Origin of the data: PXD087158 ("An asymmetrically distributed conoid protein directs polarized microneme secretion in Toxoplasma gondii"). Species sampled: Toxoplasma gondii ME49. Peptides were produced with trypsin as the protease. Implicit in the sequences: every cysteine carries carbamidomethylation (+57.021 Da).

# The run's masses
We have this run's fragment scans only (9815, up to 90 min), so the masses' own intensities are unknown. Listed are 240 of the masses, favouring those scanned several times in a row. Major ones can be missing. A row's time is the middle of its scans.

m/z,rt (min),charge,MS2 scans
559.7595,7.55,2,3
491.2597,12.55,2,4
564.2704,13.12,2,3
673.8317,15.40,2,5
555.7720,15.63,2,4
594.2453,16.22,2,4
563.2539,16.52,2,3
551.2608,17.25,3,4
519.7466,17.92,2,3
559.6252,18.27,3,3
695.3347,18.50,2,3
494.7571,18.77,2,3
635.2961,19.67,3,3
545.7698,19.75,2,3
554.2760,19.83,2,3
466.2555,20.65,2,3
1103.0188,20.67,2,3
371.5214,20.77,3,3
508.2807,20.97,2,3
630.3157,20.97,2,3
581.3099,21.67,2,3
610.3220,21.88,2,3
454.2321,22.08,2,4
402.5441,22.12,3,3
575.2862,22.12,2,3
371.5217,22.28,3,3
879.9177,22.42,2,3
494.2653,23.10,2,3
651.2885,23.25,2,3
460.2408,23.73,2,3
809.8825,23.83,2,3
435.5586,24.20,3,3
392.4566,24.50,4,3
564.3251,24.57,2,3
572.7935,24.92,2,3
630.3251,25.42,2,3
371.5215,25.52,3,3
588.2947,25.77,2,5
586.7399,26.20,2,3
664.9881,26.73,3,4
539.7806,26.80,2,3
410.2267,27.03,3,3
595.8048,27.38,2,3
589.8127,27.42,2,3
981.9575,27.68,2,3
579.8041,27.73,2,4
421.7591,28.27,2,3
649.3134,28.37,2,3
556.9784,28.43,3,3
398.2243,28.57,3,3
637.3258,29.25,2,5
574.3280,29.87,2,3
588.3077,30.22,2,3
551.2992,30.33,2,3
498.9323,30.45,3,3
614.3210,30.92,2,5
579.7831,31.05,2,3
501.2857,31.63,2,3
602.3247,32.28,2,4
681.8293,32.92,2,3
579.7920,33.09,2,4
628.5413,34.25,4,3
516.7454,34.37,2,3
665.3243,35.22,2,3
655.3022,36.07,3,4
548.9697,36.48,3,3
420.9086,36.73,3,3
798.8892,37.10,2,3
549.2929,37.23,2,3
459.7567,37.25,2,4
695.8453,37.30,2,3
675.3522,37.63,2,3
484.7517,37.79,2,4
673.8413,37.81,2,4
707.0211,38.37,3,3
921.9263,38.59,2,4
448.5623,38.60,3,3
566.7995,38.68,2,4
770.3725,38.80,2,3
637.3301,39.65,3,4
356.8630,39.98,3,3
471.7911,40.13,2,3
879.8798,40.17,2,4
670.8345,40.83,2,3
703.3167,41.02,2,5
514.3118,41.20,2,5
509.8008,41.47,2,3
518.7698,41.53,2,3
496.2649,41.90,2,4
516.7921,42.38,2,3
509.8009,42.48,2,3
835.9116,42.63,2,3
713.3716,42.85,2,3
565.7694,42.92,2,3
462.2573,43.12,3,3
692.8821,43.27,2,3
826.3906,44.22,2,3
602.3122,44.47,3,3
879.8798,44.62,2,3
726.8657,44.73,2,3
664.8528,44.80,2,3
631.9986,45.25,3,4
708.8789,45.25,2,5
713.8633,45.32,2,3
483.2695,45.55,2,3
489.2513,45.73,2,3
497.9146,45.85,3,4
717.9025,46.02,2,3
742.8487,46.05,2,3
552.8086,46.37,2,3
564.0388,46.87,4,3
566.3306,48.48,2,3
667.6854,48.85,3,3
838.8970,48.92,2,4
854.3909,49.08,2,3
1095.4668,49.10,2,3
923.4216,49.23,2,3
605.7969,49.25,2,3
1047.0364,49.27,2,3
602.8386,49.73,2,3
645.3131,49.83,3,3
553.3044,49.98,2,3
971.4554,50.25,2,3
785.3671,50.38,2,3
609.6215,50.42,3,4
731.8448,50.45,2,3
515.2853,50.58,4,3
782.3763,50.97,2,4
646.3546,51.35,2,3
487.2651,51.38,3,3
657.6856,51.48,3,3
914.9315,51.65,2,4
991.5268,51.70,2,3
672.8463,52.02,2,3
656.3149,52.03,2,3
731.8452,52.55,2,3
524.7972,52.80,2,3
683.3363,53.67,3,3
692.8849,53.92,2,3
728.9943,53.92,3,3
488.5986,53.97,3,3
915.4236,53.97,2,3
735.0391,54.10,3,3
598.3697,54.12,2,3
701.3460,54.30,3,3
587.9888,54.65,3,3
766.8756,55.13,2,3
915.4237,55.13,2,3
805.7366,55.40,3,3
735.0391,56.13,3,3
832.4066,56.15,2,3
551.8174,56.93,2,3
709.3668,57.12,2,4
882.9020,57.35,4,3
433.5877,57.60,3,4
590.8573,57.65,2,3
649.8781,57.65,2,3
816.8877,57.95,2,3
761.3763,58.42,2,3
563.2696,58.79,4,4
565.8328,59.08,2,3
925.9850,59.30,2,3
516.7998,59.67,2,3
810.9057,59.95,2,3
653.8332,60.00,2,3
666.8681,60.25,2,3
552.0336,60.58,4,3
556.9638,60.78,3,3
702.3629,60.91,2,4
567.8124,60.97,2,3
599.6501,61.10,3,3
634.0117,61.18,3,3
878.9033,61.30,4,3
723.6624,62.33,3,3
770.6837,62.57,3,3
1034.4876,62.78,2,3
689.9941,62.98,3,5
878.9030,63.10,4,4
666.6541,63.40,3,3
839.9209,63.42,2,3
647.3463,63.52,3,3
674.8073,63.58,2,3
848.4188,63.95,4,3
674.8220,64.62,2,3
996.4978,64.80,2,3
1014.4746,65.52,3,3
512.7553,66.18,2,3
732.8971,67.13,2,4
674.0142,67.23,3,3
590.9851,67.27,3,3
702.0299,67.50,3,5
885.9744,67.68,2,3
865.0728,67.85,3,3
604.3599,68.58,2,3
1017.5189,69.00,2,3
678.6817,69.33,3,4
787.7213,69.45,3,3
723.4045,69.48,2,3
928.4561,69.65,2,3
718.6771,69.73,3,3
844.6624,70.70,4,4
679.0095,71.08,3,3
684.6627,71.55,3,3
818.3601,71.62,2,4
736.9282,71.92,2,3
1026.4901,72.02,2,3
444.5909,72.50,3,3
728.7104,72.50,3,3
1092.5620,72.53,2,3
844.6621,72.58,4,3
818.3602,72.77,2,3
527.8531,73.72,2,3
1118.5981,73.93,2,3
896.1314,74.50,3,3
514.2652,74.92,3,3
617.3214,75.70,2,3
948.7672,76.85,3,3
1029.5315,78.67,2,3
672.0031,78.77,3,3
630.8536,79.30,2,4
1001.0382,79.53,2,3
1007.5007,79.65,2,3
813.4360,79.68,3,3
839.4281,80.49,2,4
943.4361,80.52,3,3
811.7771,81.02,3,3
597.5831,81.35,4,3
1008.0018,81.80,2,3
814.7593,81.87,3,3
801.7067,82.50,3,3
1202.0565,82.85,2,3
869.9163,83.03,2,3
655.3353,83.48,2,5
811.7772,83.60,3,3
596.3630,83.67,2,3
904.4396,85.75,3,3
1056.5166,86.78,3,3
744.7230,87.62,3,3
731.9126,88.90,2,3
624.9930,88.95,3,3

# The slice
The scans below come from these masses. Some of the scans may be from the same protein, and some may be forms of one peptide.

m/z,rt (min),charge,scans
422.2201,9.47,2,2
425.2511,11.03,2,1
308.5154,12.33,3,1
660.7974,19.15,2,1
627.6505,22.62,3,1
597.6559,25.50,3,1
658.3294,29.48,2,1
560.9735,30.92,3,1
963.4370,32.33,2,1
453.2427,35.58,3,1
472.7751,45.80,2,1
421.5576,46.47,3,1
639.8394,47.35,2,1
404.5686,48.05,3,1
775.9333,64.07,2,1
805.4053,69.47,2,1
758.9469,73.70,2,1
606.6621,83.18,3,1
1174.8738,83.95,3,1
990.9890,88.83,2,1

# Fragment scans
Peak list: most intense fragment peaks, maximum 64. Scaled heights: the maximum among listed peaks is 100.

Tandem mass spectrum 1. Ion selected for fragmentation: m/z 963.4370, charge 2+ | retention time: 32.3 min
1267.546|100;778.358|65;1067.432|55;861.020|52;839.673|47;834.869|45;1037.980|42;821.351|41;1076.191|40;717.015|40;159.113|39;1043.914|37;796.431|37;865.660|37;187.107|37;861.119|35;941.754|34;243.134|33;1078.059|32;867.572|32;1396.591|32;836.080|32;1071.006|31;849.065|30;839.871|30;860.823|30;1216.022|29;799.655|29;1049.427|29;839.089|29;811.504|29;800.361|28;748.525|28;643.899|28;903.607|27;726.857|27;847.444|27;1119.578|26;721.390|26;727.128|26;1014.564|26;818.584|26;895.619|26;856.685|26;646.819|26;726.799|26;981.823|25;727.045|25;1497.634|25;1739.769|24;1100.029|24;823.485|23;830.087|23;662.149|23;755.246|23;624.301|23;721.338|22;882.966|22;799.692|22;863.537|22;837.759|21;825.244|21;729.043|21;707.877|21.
Explained peaks: y7+ at 721.338, y8+ at 778.358, y10+ at 1067.432, y12+ at 1267.546, y13+ at 1396.591, y14+ at 1497.634, y16+ at 1739.769, b2+ at 187.107, y10-H2O+ at 1049.427, a2+ at 159.113
ID: SVLETETVECGGESETAK (confidence 90%)
Protein: Zinc finger (CCCH type) motif-containing protein (TGME49_202900, S8F973)

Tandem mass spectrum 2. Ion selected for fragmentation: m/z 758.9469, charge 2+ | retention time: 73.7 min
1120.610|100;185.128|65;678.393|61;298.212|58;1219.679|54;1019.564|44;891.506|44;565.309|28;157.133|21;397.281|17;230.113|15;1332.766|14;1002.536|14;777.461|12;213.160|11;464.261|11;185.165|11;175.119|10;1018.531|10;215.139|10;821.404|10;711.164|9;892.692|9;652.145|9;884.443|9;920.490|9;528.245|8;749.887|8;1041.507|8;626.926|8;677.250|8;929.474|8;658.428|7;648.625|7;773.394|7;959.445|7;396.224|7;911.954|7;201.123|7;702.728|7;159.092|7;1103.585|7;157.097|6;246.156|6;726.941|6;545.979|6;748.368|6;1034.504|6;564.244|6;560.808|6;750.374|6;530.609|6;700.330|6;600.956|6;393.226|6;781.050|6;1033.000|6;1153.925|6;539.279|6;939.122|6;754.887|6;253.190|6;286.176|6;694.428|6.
Explained peaks: y1+ at 175.119, y2+ at 246.156, y3+ at 393.226, y4+ at 464.261, y5+ at 565.309, y6+ at 678.393, y7+ at 777.461, y8+ at 891.506, y9+ at 1019.564, y10+ at 1120.610, y10++ at 560.808, y11+ at 1219.679, y12+ at 1332.766, b2+ at 185.128, b3+ at 298.212, b4+ at 397.281, y9-NH3+ at 1002.536, y10-NH3+ at 1103.585, a2+ at 157.133, int. LV-CO at 185.165, int. VT at 201.123, int. LV at 213.160, int. LT at 215.139, int. TQ at 230.113, int. LTA at 286.176
ID: AILVTQNVLTAFAR (confidence 99%)
Protein: DNA-directed RNA polymerase II RPB5 (POLR2E, A0A125YNC1)

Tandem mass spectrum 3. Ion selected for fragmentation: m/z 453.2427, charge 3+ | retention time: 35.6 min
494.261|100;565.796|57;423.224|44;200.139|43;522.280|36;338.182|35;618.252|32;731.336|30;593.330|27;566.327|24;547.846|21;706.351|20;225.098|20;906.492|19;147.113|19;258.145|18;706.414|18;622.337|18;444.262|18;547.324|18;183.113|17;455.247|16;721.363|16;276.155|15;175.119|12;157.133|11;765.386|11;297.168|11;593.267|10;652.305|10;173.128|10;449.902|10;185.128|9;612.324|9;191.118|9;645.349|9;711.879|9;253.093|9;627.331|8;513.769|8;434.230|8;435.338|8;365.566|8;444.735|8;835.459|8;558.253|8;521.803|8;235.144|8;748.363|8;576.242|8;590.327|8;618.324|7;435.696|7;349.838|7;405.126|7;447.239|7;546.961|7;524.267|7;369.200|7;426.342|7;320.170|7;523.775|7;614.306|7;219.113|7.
Explained peaks: y1+ at 147.113, y2+ at 276.155, y3+ at 423.224, y4+ at 494.261, y5+ at 593.330, y5++ at 297.168, y6+ at 706.414, y7+ at 835.459, y8+ at 906.492, y9++ at 522.280, y10++ at 565.796, y11++ at 622.337, b6+ at 652.305, b7+ at 765.386, y2-H2O+ at 258.145, y9-NH3++ at 513.769, b7-NH3+ at 748.363, a2+ at 200.139, precursor-H2O+++ at 447.239, int. AF-CO at 191.118, int. AF at 219.113, int. SH at 225.098, int. LSH-H2O at 320.170, int. LSH at 338.182
ID: NLSHAELVAFEK (confidence 99%)
Protein: isoleucine--tRNA ligase (TGME49_207640, S8FC74)

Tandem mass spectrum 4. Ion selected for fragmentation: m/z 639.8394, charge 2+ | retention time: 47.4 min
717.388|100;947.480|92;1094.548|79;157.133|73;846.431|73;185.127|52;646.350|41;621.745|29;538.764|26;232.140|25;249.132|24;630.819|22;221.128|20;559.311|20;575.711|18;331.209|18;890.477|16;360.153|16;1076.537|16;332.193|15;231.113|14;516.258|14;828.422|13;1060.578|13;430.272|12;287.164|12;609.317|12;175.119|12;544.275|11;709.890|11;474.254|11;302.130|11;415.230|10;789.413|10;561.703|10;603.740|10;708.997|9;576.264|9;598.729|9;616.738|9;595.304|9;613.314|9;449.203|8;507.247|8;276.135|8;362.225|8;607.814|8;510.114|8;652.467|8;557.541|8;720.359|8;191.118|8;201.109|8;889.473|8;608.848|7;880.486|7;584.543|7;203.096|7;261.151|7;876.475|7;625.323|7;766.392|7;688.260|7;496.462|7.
Explained peaks: y1+ at 175.119, y2+ at 232.140, y3+ at 331.209, y4+ at 430.272, y5+ at 559.311, y6+ at 646.350, y7+ at 717.388, y8+ at 846.431, y9+ at 947.480, y10+ at 1094.548, b2+ at 185.127, b3+ at 332.193, b7+ at 720.359, y8-H2O+ at 828.422, y10-H2O+ at 1076.537, b4-H2O+ at 415.230, b5-H2O+ at 544.275, a2+ at 157.133, int. FTEA at 449.203
ID: AIFTEASEVVGR (confidence 99%)
Protein: Acyl transferase domain-containing protein (TGME49_225990, S8EUJ1)

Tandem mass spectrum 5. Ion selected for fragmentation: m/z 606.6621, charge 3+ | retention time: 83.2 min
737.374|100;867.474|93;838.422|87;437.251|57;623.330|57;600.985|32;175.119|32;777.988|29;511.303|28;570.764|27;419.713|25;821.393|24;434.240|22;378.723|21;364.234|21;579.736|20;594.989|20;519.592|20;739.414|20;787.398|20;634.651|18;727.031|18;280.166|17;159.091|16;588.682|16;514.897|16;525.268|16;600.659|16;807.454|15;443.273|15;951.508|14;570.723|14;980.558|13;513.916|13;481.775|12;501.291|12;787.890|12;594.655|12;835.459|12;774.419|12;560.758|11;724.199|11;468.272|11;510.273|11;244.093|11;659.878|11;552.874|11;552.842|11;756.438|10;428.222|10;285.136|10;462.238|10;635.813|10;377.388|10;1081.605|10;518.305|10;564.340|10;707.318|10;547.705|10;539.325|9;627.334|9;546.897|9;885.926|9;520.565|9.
Explained peaks: y1+ at 175.119, y3+ at 437.251, y4+ at 623.330, y5+ at 737.374, y6+ at 838.422, y6++ at 419.713, y7+ at 951.508, b3+ at 364.234, b4+ at 511.303, b6+ at 739.414, b7+ at 867.474, b7++ at 434.240, b8+ at 980.558, b9+ at 1081.605, y6-NH3+ at 821.393, y12-H2O++ at 787.398, y12-NH3++ at 787.890, b8-H2O++ at 481.775, precursor-H2O+++ at 600.659, precursor-NH3+++ at 600.985, int. DQ at 244.093, int. HF at 285.136, Imm-W at 159.091
ID: LLHFLDQLTNWYVR (confidence 99%)
Protein: isoleucine--tRNA ligase (TGME49_207640, S8FC74)

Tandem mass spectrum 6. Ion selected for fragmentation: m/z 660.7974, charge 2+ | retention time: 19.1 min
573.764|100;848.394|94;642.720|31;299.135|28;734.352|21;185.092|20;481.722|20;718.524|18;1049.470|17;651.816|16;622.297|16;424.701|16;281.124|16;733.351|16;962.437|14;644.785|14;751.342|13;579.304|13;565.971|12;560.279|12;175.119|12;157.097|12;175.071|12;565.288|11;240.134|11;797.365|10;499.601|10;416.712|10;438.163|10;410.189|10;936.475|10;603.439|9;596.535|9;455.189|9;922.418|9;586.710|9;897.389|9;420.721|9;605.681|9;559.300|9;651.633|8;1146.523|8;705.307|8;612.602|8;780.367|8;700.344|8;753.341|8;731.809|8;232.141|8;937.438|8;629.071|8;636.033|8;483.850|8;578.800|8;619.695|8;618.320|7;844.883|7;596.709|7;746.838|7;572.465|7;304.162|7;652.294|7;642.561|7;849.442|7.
Explained peaks: y1+ at 175.119, y5+ at 622.297, y6+ at 751.342, y7+ at 848.394, y7++ at 424.701, y8+ at 962.437, y8++ at 481.722, y9+ at 1049.470, y10+ at 1146.523, y10++ at 573.764, b2+ at 175.071, b5-H2O+ at 455.189, int. PSN-H2O at 281.124, int. PSN at 299.135
ID: SSPSNPESSLCR (confidence 99%)
Protein: Zinc finger (CCCH type) motif-containing protein (TGME49_202900, S8F973)

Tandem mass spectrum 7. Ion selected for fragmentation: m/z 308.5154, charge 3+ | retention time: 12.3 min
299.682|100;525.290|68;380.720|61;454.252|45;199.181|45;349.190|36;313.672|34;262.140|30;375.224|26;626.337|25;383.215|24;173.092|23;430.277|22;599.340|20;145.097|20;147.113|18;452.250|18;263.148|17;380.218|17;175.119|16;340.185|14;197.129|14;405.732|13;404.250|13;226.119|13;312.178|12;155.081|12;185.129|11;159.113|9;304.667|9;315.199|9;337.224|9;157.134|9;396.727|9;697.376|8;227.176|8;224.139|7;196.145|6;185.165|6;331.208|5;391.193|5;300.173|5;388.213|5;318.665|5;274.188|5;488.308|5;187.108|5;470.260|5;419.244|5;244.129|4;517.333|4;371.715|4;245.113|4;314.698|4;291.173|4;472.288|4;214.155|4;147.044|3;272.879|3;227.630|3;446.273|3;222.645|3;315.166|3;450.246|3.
Explained peaks: y1+ at 175.119, y3+ at 383.215, y4+ at 454.252, y4++ at 227.630, y5+ at 525.290, y5++ at 263.148
ID: RNKAAHAR (confidence 40%)
Protein: Transmembrane protein (TGRH88_082950, A0A7J6K6K5), if the peptide is right

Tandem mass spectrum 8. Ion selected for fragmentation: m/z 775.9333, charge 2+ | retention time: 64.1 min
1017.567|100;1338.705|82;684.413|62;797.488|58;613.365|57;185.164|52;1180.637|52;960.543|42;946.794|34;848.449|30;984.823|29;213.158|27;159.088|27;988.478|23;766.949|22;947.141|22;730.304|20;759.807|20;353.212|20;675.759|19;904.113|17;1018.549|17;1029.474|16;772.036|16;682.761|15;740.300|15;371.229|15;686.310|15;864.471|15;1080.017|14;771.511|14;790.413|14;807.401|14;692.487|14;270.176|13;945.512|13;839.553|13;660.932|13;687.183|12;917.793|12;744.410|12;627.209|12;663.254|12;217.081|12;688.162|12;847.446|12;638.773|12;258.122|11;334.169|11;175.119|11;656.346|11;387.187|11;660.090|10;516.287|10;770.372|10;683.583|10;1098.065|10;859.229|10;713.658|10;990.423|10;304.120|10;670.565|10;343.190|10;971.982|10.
Explained peaks: y1+ at 175.119, y5+ at 613.365, y6+ at 684.413, y7+ at 797.488, y8+ at 960.543, y9+ at 1017.567, y10+ at 1180.637, y12+ at 1338.705, b2+ at 213.158, b3+ at 270.176, b4+ at 371.229, b4-H2O+ at 353.212, b5-H2O+ at 516.287, a2+ at 185.164
ID: LVGTYGYLAPEVLR (confidence 99%)
Protein: Protein kinase (TGME49_239420, S8GQI4)

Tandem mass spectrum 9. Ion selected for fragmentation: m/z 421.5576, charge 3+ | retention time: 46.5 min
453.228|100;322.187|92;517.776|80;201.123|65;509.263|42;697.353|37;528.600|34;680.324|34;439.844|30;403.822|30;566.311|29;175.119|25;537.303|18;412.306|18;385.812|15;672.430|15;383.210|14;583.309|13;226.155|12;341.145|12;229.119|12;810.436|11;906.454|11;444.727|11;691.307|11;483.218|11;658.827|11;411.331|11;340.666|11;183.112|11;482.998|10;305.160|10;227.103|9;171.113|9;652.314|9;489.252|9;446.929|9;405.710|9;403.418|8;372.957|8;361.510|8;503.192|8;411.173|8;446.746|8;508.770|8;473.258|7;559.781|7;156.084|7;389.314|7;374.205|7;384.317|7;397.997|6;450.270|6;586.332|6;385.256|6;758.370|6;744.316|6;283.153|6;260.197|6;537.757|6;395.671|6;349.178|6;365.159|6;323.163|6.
Explained peaks: y1+ at 175.119, y2+ at 322.187, y3+ at 453.228, y4+ at 566.311, y7+ at 906.454, y8++ at 517.776, b2+ at 229.119, b5+ at 583.309, b6+ at 697.353, b6++ at 349.178, b7+ at 810.436, y2-NH3+ at 305.160, y7-H2O++ at 444.727, y8-H2O++ at 508.770, y8-NH3++ at 509.263, b5-H2O++ at 283.153, b6-NH3+ at 680.324, b6-NH3++ at 340.666, a2+ at 201.123, int. KP at 226.155, int. PE at 227.103, int. PEN at 341.145
ID: DIKPENLMFR (confidence 99%)
Protein: Protein kinase (TGME49_239420, S8GQI4)

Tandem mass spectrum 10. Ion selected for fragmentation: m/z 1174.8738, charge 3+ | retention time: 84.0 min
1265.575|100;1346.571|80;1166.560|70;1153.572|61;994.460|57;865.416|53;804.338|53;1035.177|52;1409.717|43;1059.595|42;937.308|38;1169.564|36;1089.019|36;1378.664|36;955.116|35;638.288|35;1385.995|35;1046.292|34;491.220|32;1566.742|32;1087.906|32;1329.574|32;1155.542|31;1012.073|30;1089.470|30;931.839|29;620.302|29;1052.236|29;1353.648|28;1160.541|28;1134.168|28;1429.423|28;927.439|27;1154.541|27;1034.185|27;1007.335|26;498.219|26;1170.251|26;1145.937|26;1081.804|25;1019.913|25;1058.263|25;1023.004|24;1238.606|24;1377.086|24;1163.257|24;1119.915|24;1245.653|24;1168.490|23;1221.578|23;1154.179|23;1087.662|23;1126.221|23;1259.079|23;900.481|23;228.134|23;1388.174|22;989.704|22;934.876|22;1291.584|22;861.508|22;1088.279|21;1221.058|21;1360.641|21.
Explained peaks: y4+ at 491.220, y5+ at 638.288, y8+ at 865.416, y9+ at 994.460, y12+ at 1265.575, y13+ at 1378.664, y15+ at 1566.742, y21++ at 1089.019, b2+ at 228.134, b8+ at 804.338, b11+ at 1089.470, b14+ at 1346.571, y13-H2O+ at 1360.641, int. PAAEE at 498.219
ID: VQN(+0.98)GDSTTPTSEGAPAAEELSTLGDVEGGLFSNDR (confidence 80%)
Protein: Protein kinase (TGME49_239420, S8GQI4), if the peptide is right

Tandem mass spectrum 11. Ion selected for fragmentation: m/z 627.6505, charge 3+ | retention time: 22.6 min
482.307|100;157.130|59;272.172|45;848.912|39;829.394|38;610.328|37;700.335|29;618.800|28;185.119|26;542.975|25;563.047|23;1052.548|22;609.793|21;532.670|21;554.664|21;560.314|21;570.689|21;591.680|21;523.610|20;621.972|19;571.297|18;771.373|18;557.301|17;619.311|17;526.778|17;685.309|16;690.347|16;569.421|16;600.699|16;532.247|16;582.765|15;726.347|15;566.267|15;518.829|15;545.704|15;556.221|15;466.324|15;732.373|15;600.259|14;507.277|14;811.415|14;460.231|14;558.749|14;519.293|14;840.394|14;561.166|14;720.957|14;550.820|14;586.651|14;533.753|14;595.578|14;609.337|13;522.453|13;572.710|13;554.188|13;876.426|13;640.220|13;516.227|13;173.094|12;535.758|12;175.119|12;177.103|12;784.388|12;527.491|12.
Explained peaks: y1+ at 175.119, y2+ at 272.172, y4+ at 482.307, y10+ at 1052.548, y10++ at 526.778, y14++ at 784.388, y15++ at 848.912, b7+ at 829.394, b10++ at 535.758, y15-NH3++ at 840.394, precursor-NH3+++ at 621.972, int. EEKE at 516.227
ID: ALEEKEEPGSSNQPLPR (confidence 90%)
Protein: Uncharacterized protein (TGME49_271178, A0A125YHH2)

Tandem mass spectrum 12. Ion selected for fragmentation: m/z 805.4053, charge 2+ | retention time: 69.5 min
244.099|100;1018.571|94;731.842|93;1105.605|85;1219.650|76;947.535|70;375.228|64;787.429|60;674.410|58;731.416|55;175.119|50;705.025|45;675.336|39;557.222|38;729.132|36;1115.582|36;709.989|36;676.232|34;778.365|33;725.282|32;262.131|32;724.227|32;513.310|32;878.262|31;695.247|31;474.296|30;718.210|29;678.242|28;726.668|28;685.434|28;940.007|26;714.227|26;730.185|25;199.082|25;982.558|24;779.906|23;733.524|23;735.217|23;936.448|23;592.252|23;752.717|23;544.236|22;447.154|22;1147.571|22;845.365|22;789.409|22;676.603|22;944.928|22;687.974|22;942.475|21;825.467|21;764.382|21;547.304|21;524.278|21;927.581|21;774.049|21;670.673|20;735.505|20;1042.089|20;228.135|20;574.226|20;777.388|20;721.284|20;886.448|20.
Explained peaks: y1+ at 175.119, y4+ at 474.296, y6+ at 674.410, y8+ at 947.535, y9+ at 1018.571, y10+ at 1105.605, y11+ at 1219.650, b6-H2O+ at 574.226
ID: DGAFNSACLSLVSLR (confidence 99%)
Protein: Zinc finger (CCCH type) motif-containing protein (TGME49_202900, S8F973)

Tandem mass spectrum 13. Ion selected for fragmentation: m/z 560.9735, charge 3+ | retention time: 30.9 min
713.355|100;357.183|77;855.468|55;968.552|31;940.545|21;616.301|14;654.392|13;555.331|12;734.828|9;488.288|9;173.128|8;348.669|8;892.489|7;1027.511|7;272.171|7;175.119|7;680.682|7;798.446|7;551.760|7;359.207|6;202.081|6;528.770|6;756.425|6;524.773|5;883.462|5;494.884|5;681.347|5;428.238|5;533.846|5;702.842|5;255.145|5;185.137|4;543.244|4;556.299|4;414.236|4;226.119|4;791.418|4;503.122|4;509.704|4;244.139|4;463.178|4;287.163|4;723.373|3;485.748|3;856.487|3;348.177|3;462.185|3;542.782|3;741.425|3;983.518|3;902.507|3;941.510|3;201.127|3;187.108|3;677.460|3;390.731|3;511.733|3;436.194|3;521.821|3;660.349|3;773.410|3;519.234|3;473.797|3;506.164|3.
Explained peaks: y1+ at 175.119, y2+ at 272.171, y3+ at 359.207, y5+ at 616.301, y6+ at 713.355, y6++ at 357.183, y8+ at 883.462, y10+ at 1027.511, b2+ at 244.139, b6+ at 654.392, b7+ at 741.425, b8+ at 798.446, b9+ at 855.468, b9++ at 428.238, b10+ at 968.552, y2-NH3+ at 255.145, y6-H2O++ at 348.177, y6-NH3++ at 348.669, int. VS at 187.108, int. SGG at 202.081, int. PQ at 226.119
ID: SRPTLVSGGLPQESPR (confidence 99%)
Protein: Protein kinase (TGME49_239420, S8GQI4)

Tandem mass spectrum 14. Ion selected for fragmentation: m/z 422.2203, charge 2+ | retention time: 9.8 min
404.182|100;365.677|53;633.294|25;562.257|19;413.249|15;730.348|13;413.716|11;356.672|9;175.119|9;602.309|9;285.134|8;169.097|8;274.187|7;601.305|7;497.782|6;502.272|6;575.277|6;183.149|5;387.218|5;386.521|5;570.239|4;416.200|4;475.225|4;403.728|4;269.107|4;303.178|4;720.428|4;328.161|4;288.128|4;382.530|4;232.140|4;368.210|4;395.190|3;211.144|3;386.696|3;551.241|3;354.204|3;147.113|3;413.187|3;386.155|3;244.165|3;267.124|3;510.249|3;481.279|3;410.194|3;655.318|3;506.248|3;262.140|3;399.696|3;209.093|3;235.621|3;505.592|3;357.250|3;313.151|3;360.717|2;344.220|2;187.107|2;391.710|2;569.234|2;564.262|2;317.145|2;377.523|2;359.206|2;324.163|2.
Explained peaks: y1+ at 175.119, y5+ at 475.225, y6+ at 562.257, y7+ at 633.294, y8+ at 730.348, y8++ at 365.677, b2+ at 211.144, y8-H2O++ at 356.672, a2+ at 183.149, int. PA at 169.097
ID: IPASAGGDR (confidence 99%)
Protein: Protein kinase (TGME49_239420, S8GQI4)

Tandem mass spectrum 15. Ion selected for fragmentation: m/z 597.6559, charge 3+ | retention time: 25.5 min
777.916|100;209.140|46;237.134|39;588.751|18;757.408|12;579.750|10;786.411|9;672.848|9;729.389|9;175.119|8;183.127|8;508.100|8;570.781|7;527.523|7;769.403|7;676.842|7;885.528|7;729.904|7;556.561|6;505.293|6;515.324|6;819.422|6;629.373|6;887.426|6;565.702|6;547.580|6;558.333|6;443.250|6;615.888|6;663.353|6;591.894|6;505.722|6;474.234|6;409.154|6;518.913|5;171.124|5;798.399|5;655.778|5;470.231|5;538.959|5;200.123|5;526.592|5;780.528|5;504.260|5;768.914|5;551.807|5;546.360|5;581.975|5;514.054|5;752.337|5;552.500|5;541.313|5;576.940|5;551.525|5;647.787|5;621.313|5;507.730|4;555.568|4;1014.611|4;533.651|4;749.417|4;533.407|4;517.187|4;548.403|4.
Explained peaks: y1+ at 175.119, y5+ at 629.373, y7+ at 885.528, y11++ at 672.848, y12++ at 729.389, y13++ at 777.916, b2+ at 237.134, y13-H2O++ at 768.914, y13-NH3++ at 769.403, a2+ at 209.140
ID: HVPLTNDEKQNLLNR (confidence 99%)
Protein: DNA-directed RNA polymerase II RPB5 (POLR2E, A0A125YNC1)

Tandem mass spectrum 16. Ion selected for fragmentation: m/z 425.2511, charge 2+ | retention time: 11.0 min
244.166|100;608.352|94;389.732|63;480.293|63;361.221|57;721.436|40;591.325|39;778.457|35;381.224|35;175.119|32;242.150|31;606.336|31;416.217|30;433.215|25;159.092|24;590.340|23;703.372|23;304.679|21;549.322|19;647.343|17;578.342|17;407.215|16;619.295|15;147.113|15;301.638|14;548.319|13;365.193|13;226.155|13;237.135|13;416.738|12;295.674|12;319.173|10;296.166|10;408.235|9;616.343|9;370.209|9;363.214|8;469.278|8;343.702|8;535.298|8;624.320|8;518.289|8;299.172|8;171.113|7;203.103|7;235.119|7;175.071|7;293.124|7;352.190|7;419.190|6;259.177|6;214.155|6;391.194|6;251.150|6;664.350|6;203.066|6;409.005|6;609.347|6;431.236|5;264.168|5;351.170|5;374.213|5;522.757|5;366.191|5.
Explained peaks: y1+ at 147.113, y2+ at 244.166, y3+ at 381.224, y4+ at 480.293, y5+ at 608.352, y5++ at 304.679, y6+ at 721.436, y6++ at 361.221, y7+ at 778.457, y7++ at 389.732, b3+ at 242.150, b4+ at 370.209, b5+ at 469.278, b6+ at 606.336, y2-H2O+ at 226.155, y3-H2O+ at 363.214, y5-NH3+ at 591.325, y5-NH3++ at 296.166, a3+ at 214.155, a6+ at 578.342, precursor-NH3++ at 416.738, int. GL at 171.113, int. HP at 235.119, int. VH at 237.135, int. GLQ at 299.172, int. QVH at 365.193
ID: AGLQVHPK (confidence 99%)
Protein: Apical complex lysine methyltransferase (TGME49_216080, A0A125YQK8)

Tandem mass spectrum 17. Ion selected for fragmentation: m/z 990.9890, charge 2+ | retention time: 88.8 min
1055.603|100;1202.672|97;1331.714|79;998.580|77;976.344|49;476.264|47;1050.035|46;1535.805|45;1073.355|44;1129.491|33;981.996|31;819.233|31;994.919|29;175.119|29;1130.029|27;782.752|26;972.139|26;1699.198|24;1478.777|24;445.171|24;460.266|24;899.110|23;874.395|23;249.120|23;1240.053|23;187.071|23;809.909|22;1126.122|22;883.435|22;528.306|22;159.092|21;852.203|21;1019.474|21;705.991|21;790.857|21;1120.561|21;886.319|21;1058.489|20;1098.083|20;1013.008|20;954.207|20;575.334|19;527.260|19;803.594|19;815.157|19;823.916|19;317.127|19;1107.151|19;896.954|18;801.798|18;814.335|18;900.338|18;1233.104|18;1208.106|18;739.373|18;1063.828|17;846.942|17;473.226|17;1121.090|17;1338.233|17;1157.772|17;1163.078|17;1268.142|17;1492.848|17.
Explained peaks: y1+ at 175.119, y4+ at 476.264, y5+ at 575.334, y10+ at 998.580, y11+ at 1055.603, y11++ at 528.306, y12+ at 1202.672, y13+ at 1331.714, y14+ at 1478.777, y15+ at 1535.805, y17++ at 896.954, b3+ at 317.127, y16-H2O++ at 823.916
ID: GMQEGFEFGPGGVLVGLMR (confidence 99%)
Protein: Acyl transferase domain-containing protein (TGME49_225990, S8EUJ1)

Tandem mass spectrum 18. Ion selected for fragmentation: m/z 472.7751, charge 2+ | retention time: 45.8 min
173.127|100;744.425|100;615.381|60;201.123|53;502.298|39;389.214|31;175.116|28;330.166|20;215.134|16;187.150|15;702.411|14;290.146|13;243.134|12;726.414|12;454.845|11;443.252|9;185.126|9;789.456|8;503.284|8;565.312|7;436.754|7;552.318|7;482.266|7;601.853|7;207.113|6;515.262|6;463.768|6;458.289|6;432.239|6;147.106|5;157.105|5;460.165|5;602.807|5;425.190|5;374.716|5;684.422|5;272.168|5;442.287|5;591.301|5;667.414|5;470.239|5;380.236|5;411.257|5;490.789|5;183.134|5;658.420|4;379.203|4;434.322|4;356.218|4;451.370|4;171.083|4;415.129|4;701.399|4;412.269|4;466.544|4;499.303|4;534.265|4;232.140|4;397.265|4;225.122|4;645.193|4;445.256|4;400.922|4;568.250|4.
Explained peaks: y2+ at 290.146, y3+ at 389.214, y4+ at 502.298, y5+ at 615.381, y6+ at 744.425, b2+ at 201.123, b3+ at 330.166, b4+ at 443.252, y6-H2O+ at 726.414, a2+ at 173.127, precursor-H2O++ at 463.768, int. LE-H2O at 225.122, int. LE at 243.134, int. LEL at 356.218
ID: SLELLVDR (confidence 99%)
Protein: Acyl transferase domain-containing protein (TGME49_225990, S8EUJ1)

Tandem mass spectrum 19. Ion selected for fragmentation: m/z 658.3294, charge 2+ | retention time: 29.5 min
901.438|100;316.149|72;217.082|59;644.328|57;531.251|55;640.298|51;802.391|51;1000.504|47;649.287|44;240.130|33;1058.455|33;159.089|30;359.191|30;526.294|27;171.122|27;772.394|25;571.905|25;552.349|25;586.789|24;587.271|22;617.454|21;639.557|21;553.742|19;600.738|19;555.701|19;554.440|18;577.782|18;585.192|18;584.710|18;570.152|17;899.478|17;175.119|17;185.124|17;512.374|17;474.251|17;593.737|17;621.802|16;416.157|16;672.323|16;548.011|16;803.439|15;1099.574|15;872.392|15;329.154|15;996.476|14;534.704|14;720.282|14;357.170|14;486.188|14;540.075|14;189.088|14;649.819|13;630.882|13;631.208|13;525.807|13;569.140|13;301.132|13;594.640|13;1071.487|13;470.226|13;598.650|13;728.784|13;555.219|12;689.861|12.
Explained peaks: y1+ at 175.119, y5+ at 531.251, y7+ at 772.394, y8+ at 901.438, y9+ at 1000.504, y10+ at 1099.574, b2+ at 217.082, b3+ at 316.149, b6+ at 672.323, a2+ at 189.088, a6+ at 644.328, precursor-NH3++ at 649.819
ID: SEVVEQLGDSPR (confidence 99%)
Protein: Zinc finger (CCCH type) motif-containing protein (TGME49_202900, S8F973)

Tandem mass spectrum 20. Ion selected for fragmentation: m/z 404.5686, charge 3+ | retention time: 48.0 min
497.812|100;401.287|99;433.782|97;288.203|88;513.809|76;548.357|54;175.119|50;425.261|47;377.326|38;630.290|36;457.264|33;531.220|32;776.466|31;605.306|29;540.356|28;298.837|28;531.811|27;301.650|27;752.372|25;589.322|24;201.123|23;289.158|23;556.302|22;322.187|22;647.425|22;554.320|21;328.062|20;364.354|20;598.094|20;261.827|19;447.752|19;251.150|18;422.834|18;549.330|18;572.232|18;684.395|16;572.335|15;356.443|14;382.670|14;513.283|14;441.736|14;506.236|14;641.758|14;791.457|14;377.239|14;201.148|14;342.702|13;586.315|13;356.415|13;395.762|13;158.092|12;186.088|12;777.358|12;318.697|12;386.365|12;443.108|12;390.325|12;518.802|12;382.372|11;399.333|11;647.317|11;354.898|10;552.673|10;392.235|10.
Explained peaks: y1+ at 175.119, y2+ at 288.203, y3+ at 401.287, y3++ at 201.148, y4+ at 548.357, y5+ at 647.425, y6+ at 776.466, y7++ at 457.264, y8++ at 513.809, y9++ at 549.330, b2+ at 186.088, b6-NH3+ at 647.317, a2+ at 158.092, int. ALH at 322.187
ID: NALHEVFLLR (confidence 99%)
Protein: CMGC kinase, putative (TGME49_250850, S8ESC4)

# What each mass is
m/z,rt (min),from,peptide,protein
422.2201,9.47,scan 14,IPASAGGDR,Protein kinase (S8GQI4)
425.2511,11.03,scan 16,AGLQVHPK,Apical complex lysine methyltransferase (A0A125YQK8)
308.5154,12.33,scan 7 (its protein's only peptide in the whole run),RNKAAHAR (only a guess),"Transmembrane protein (A0A7J6K6K5), if the peptide is right (rests on one peptide)"
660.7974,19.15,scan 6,SSPSNPESSLCR,Zinc finger (CCCH type) motif-containing protein (S8F973)
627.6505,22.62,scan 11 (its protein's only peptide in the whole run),ALEEKEEPGSSNQPLPR,Uncharacterized protein (A0A125YHH2) (rests on one peptide)
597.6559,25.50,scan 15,HVPLTNDEKQNLLNR,POLR2E
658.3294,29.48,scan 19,SEVVEQLGDSPR,Zinc finger (CCCH type) motif-containing protein (S8F973)
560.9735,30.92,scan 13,SRPTLVSGGLPQESPR,Protein kinase (S8GQI4)
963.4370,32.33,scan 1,SVLETETVECGGESETAK,Zinc finger (CCCH type) motif-containing protein (S8F973)
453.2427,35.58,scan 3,NLSHAELVAFEK,isoleucine--tRNA ligase (S8FC74)
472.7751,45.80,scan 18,SLELLVDR,Acyl transferase domain-containing protein (S8EUJ1)
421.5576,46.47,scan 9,DIKPENLMFR,Protein kinase (S8GQI4)
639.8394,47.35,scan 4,AIFTEASEVVGR,Acyl transferase domain-containing protein (S8EUJ1)
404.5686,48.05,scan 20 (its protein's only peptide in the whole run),NALHEVFLLR,"CMGC kinase, putative (S8ESC4) (rests on one peptide)"
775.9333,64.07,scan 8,LVGTYGYLAPEVLR,Protein kinase (S8GQI4)
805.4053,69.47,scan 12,DGAFNSACLSLVSLR,Zinc finger (CCCH type) motif-containing protein (S8F973)
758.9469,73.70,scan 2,AILVTQNVLTAFAR,POLR2E
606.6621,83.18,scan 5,LLHFLDQLTNWYVR,isoleucine--tRNA ligase (S8FC74)
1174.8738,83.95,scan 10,VQN(+0.98)GDSTTPTSEGAPAAEELSTLGDVEGGLFSNDR (uncertain),"Protein kinase (S8GQI4), if the peptide is right"
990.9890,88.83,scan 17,GMQEGFEFGPGGVLVGLMR,Acyl transferase domain-containing protein (S8EUJ1)

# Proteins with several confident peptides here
- Scans 1, 6, 12 and 19: 4 peptides of Zinc finger (CCCH type) motif-containing protein (TGME49_202900, S8F973). These scans cover residues 254-268, 451-468, 551-562 and 856-867 of its 1298 residues.
- Scans 2 and 15: 2 peptides of DNA-directed RNA polymerase II RPB5 (POLR2E, A0A125YNC1). These scans cover residues 97-110 and 143-157 of its 205 residues.
- Scans 3 and 5: 2 peptides of isoleucine--tRNA ligase (TGME49_207640, S8FC74). These scans cover residues 890-903 and 1081-1092 of its 1242 residues.
- Scans 4, 17 and 18: 3 peptides of Acyl transferase domain-containing protein (TGME49_225990, S8EUJ1). These scans cover residues 206-217 and 464-490 of its 502 residues.
- Scans 8, 9, 13 and 14: 4 peptides of Protein kinase (TGME49_239420, S8GQI4). These scans cover residues 208-216, 297-306, 418-431 and 578-593 of its 1763 residues. Scan 10 may belong here too.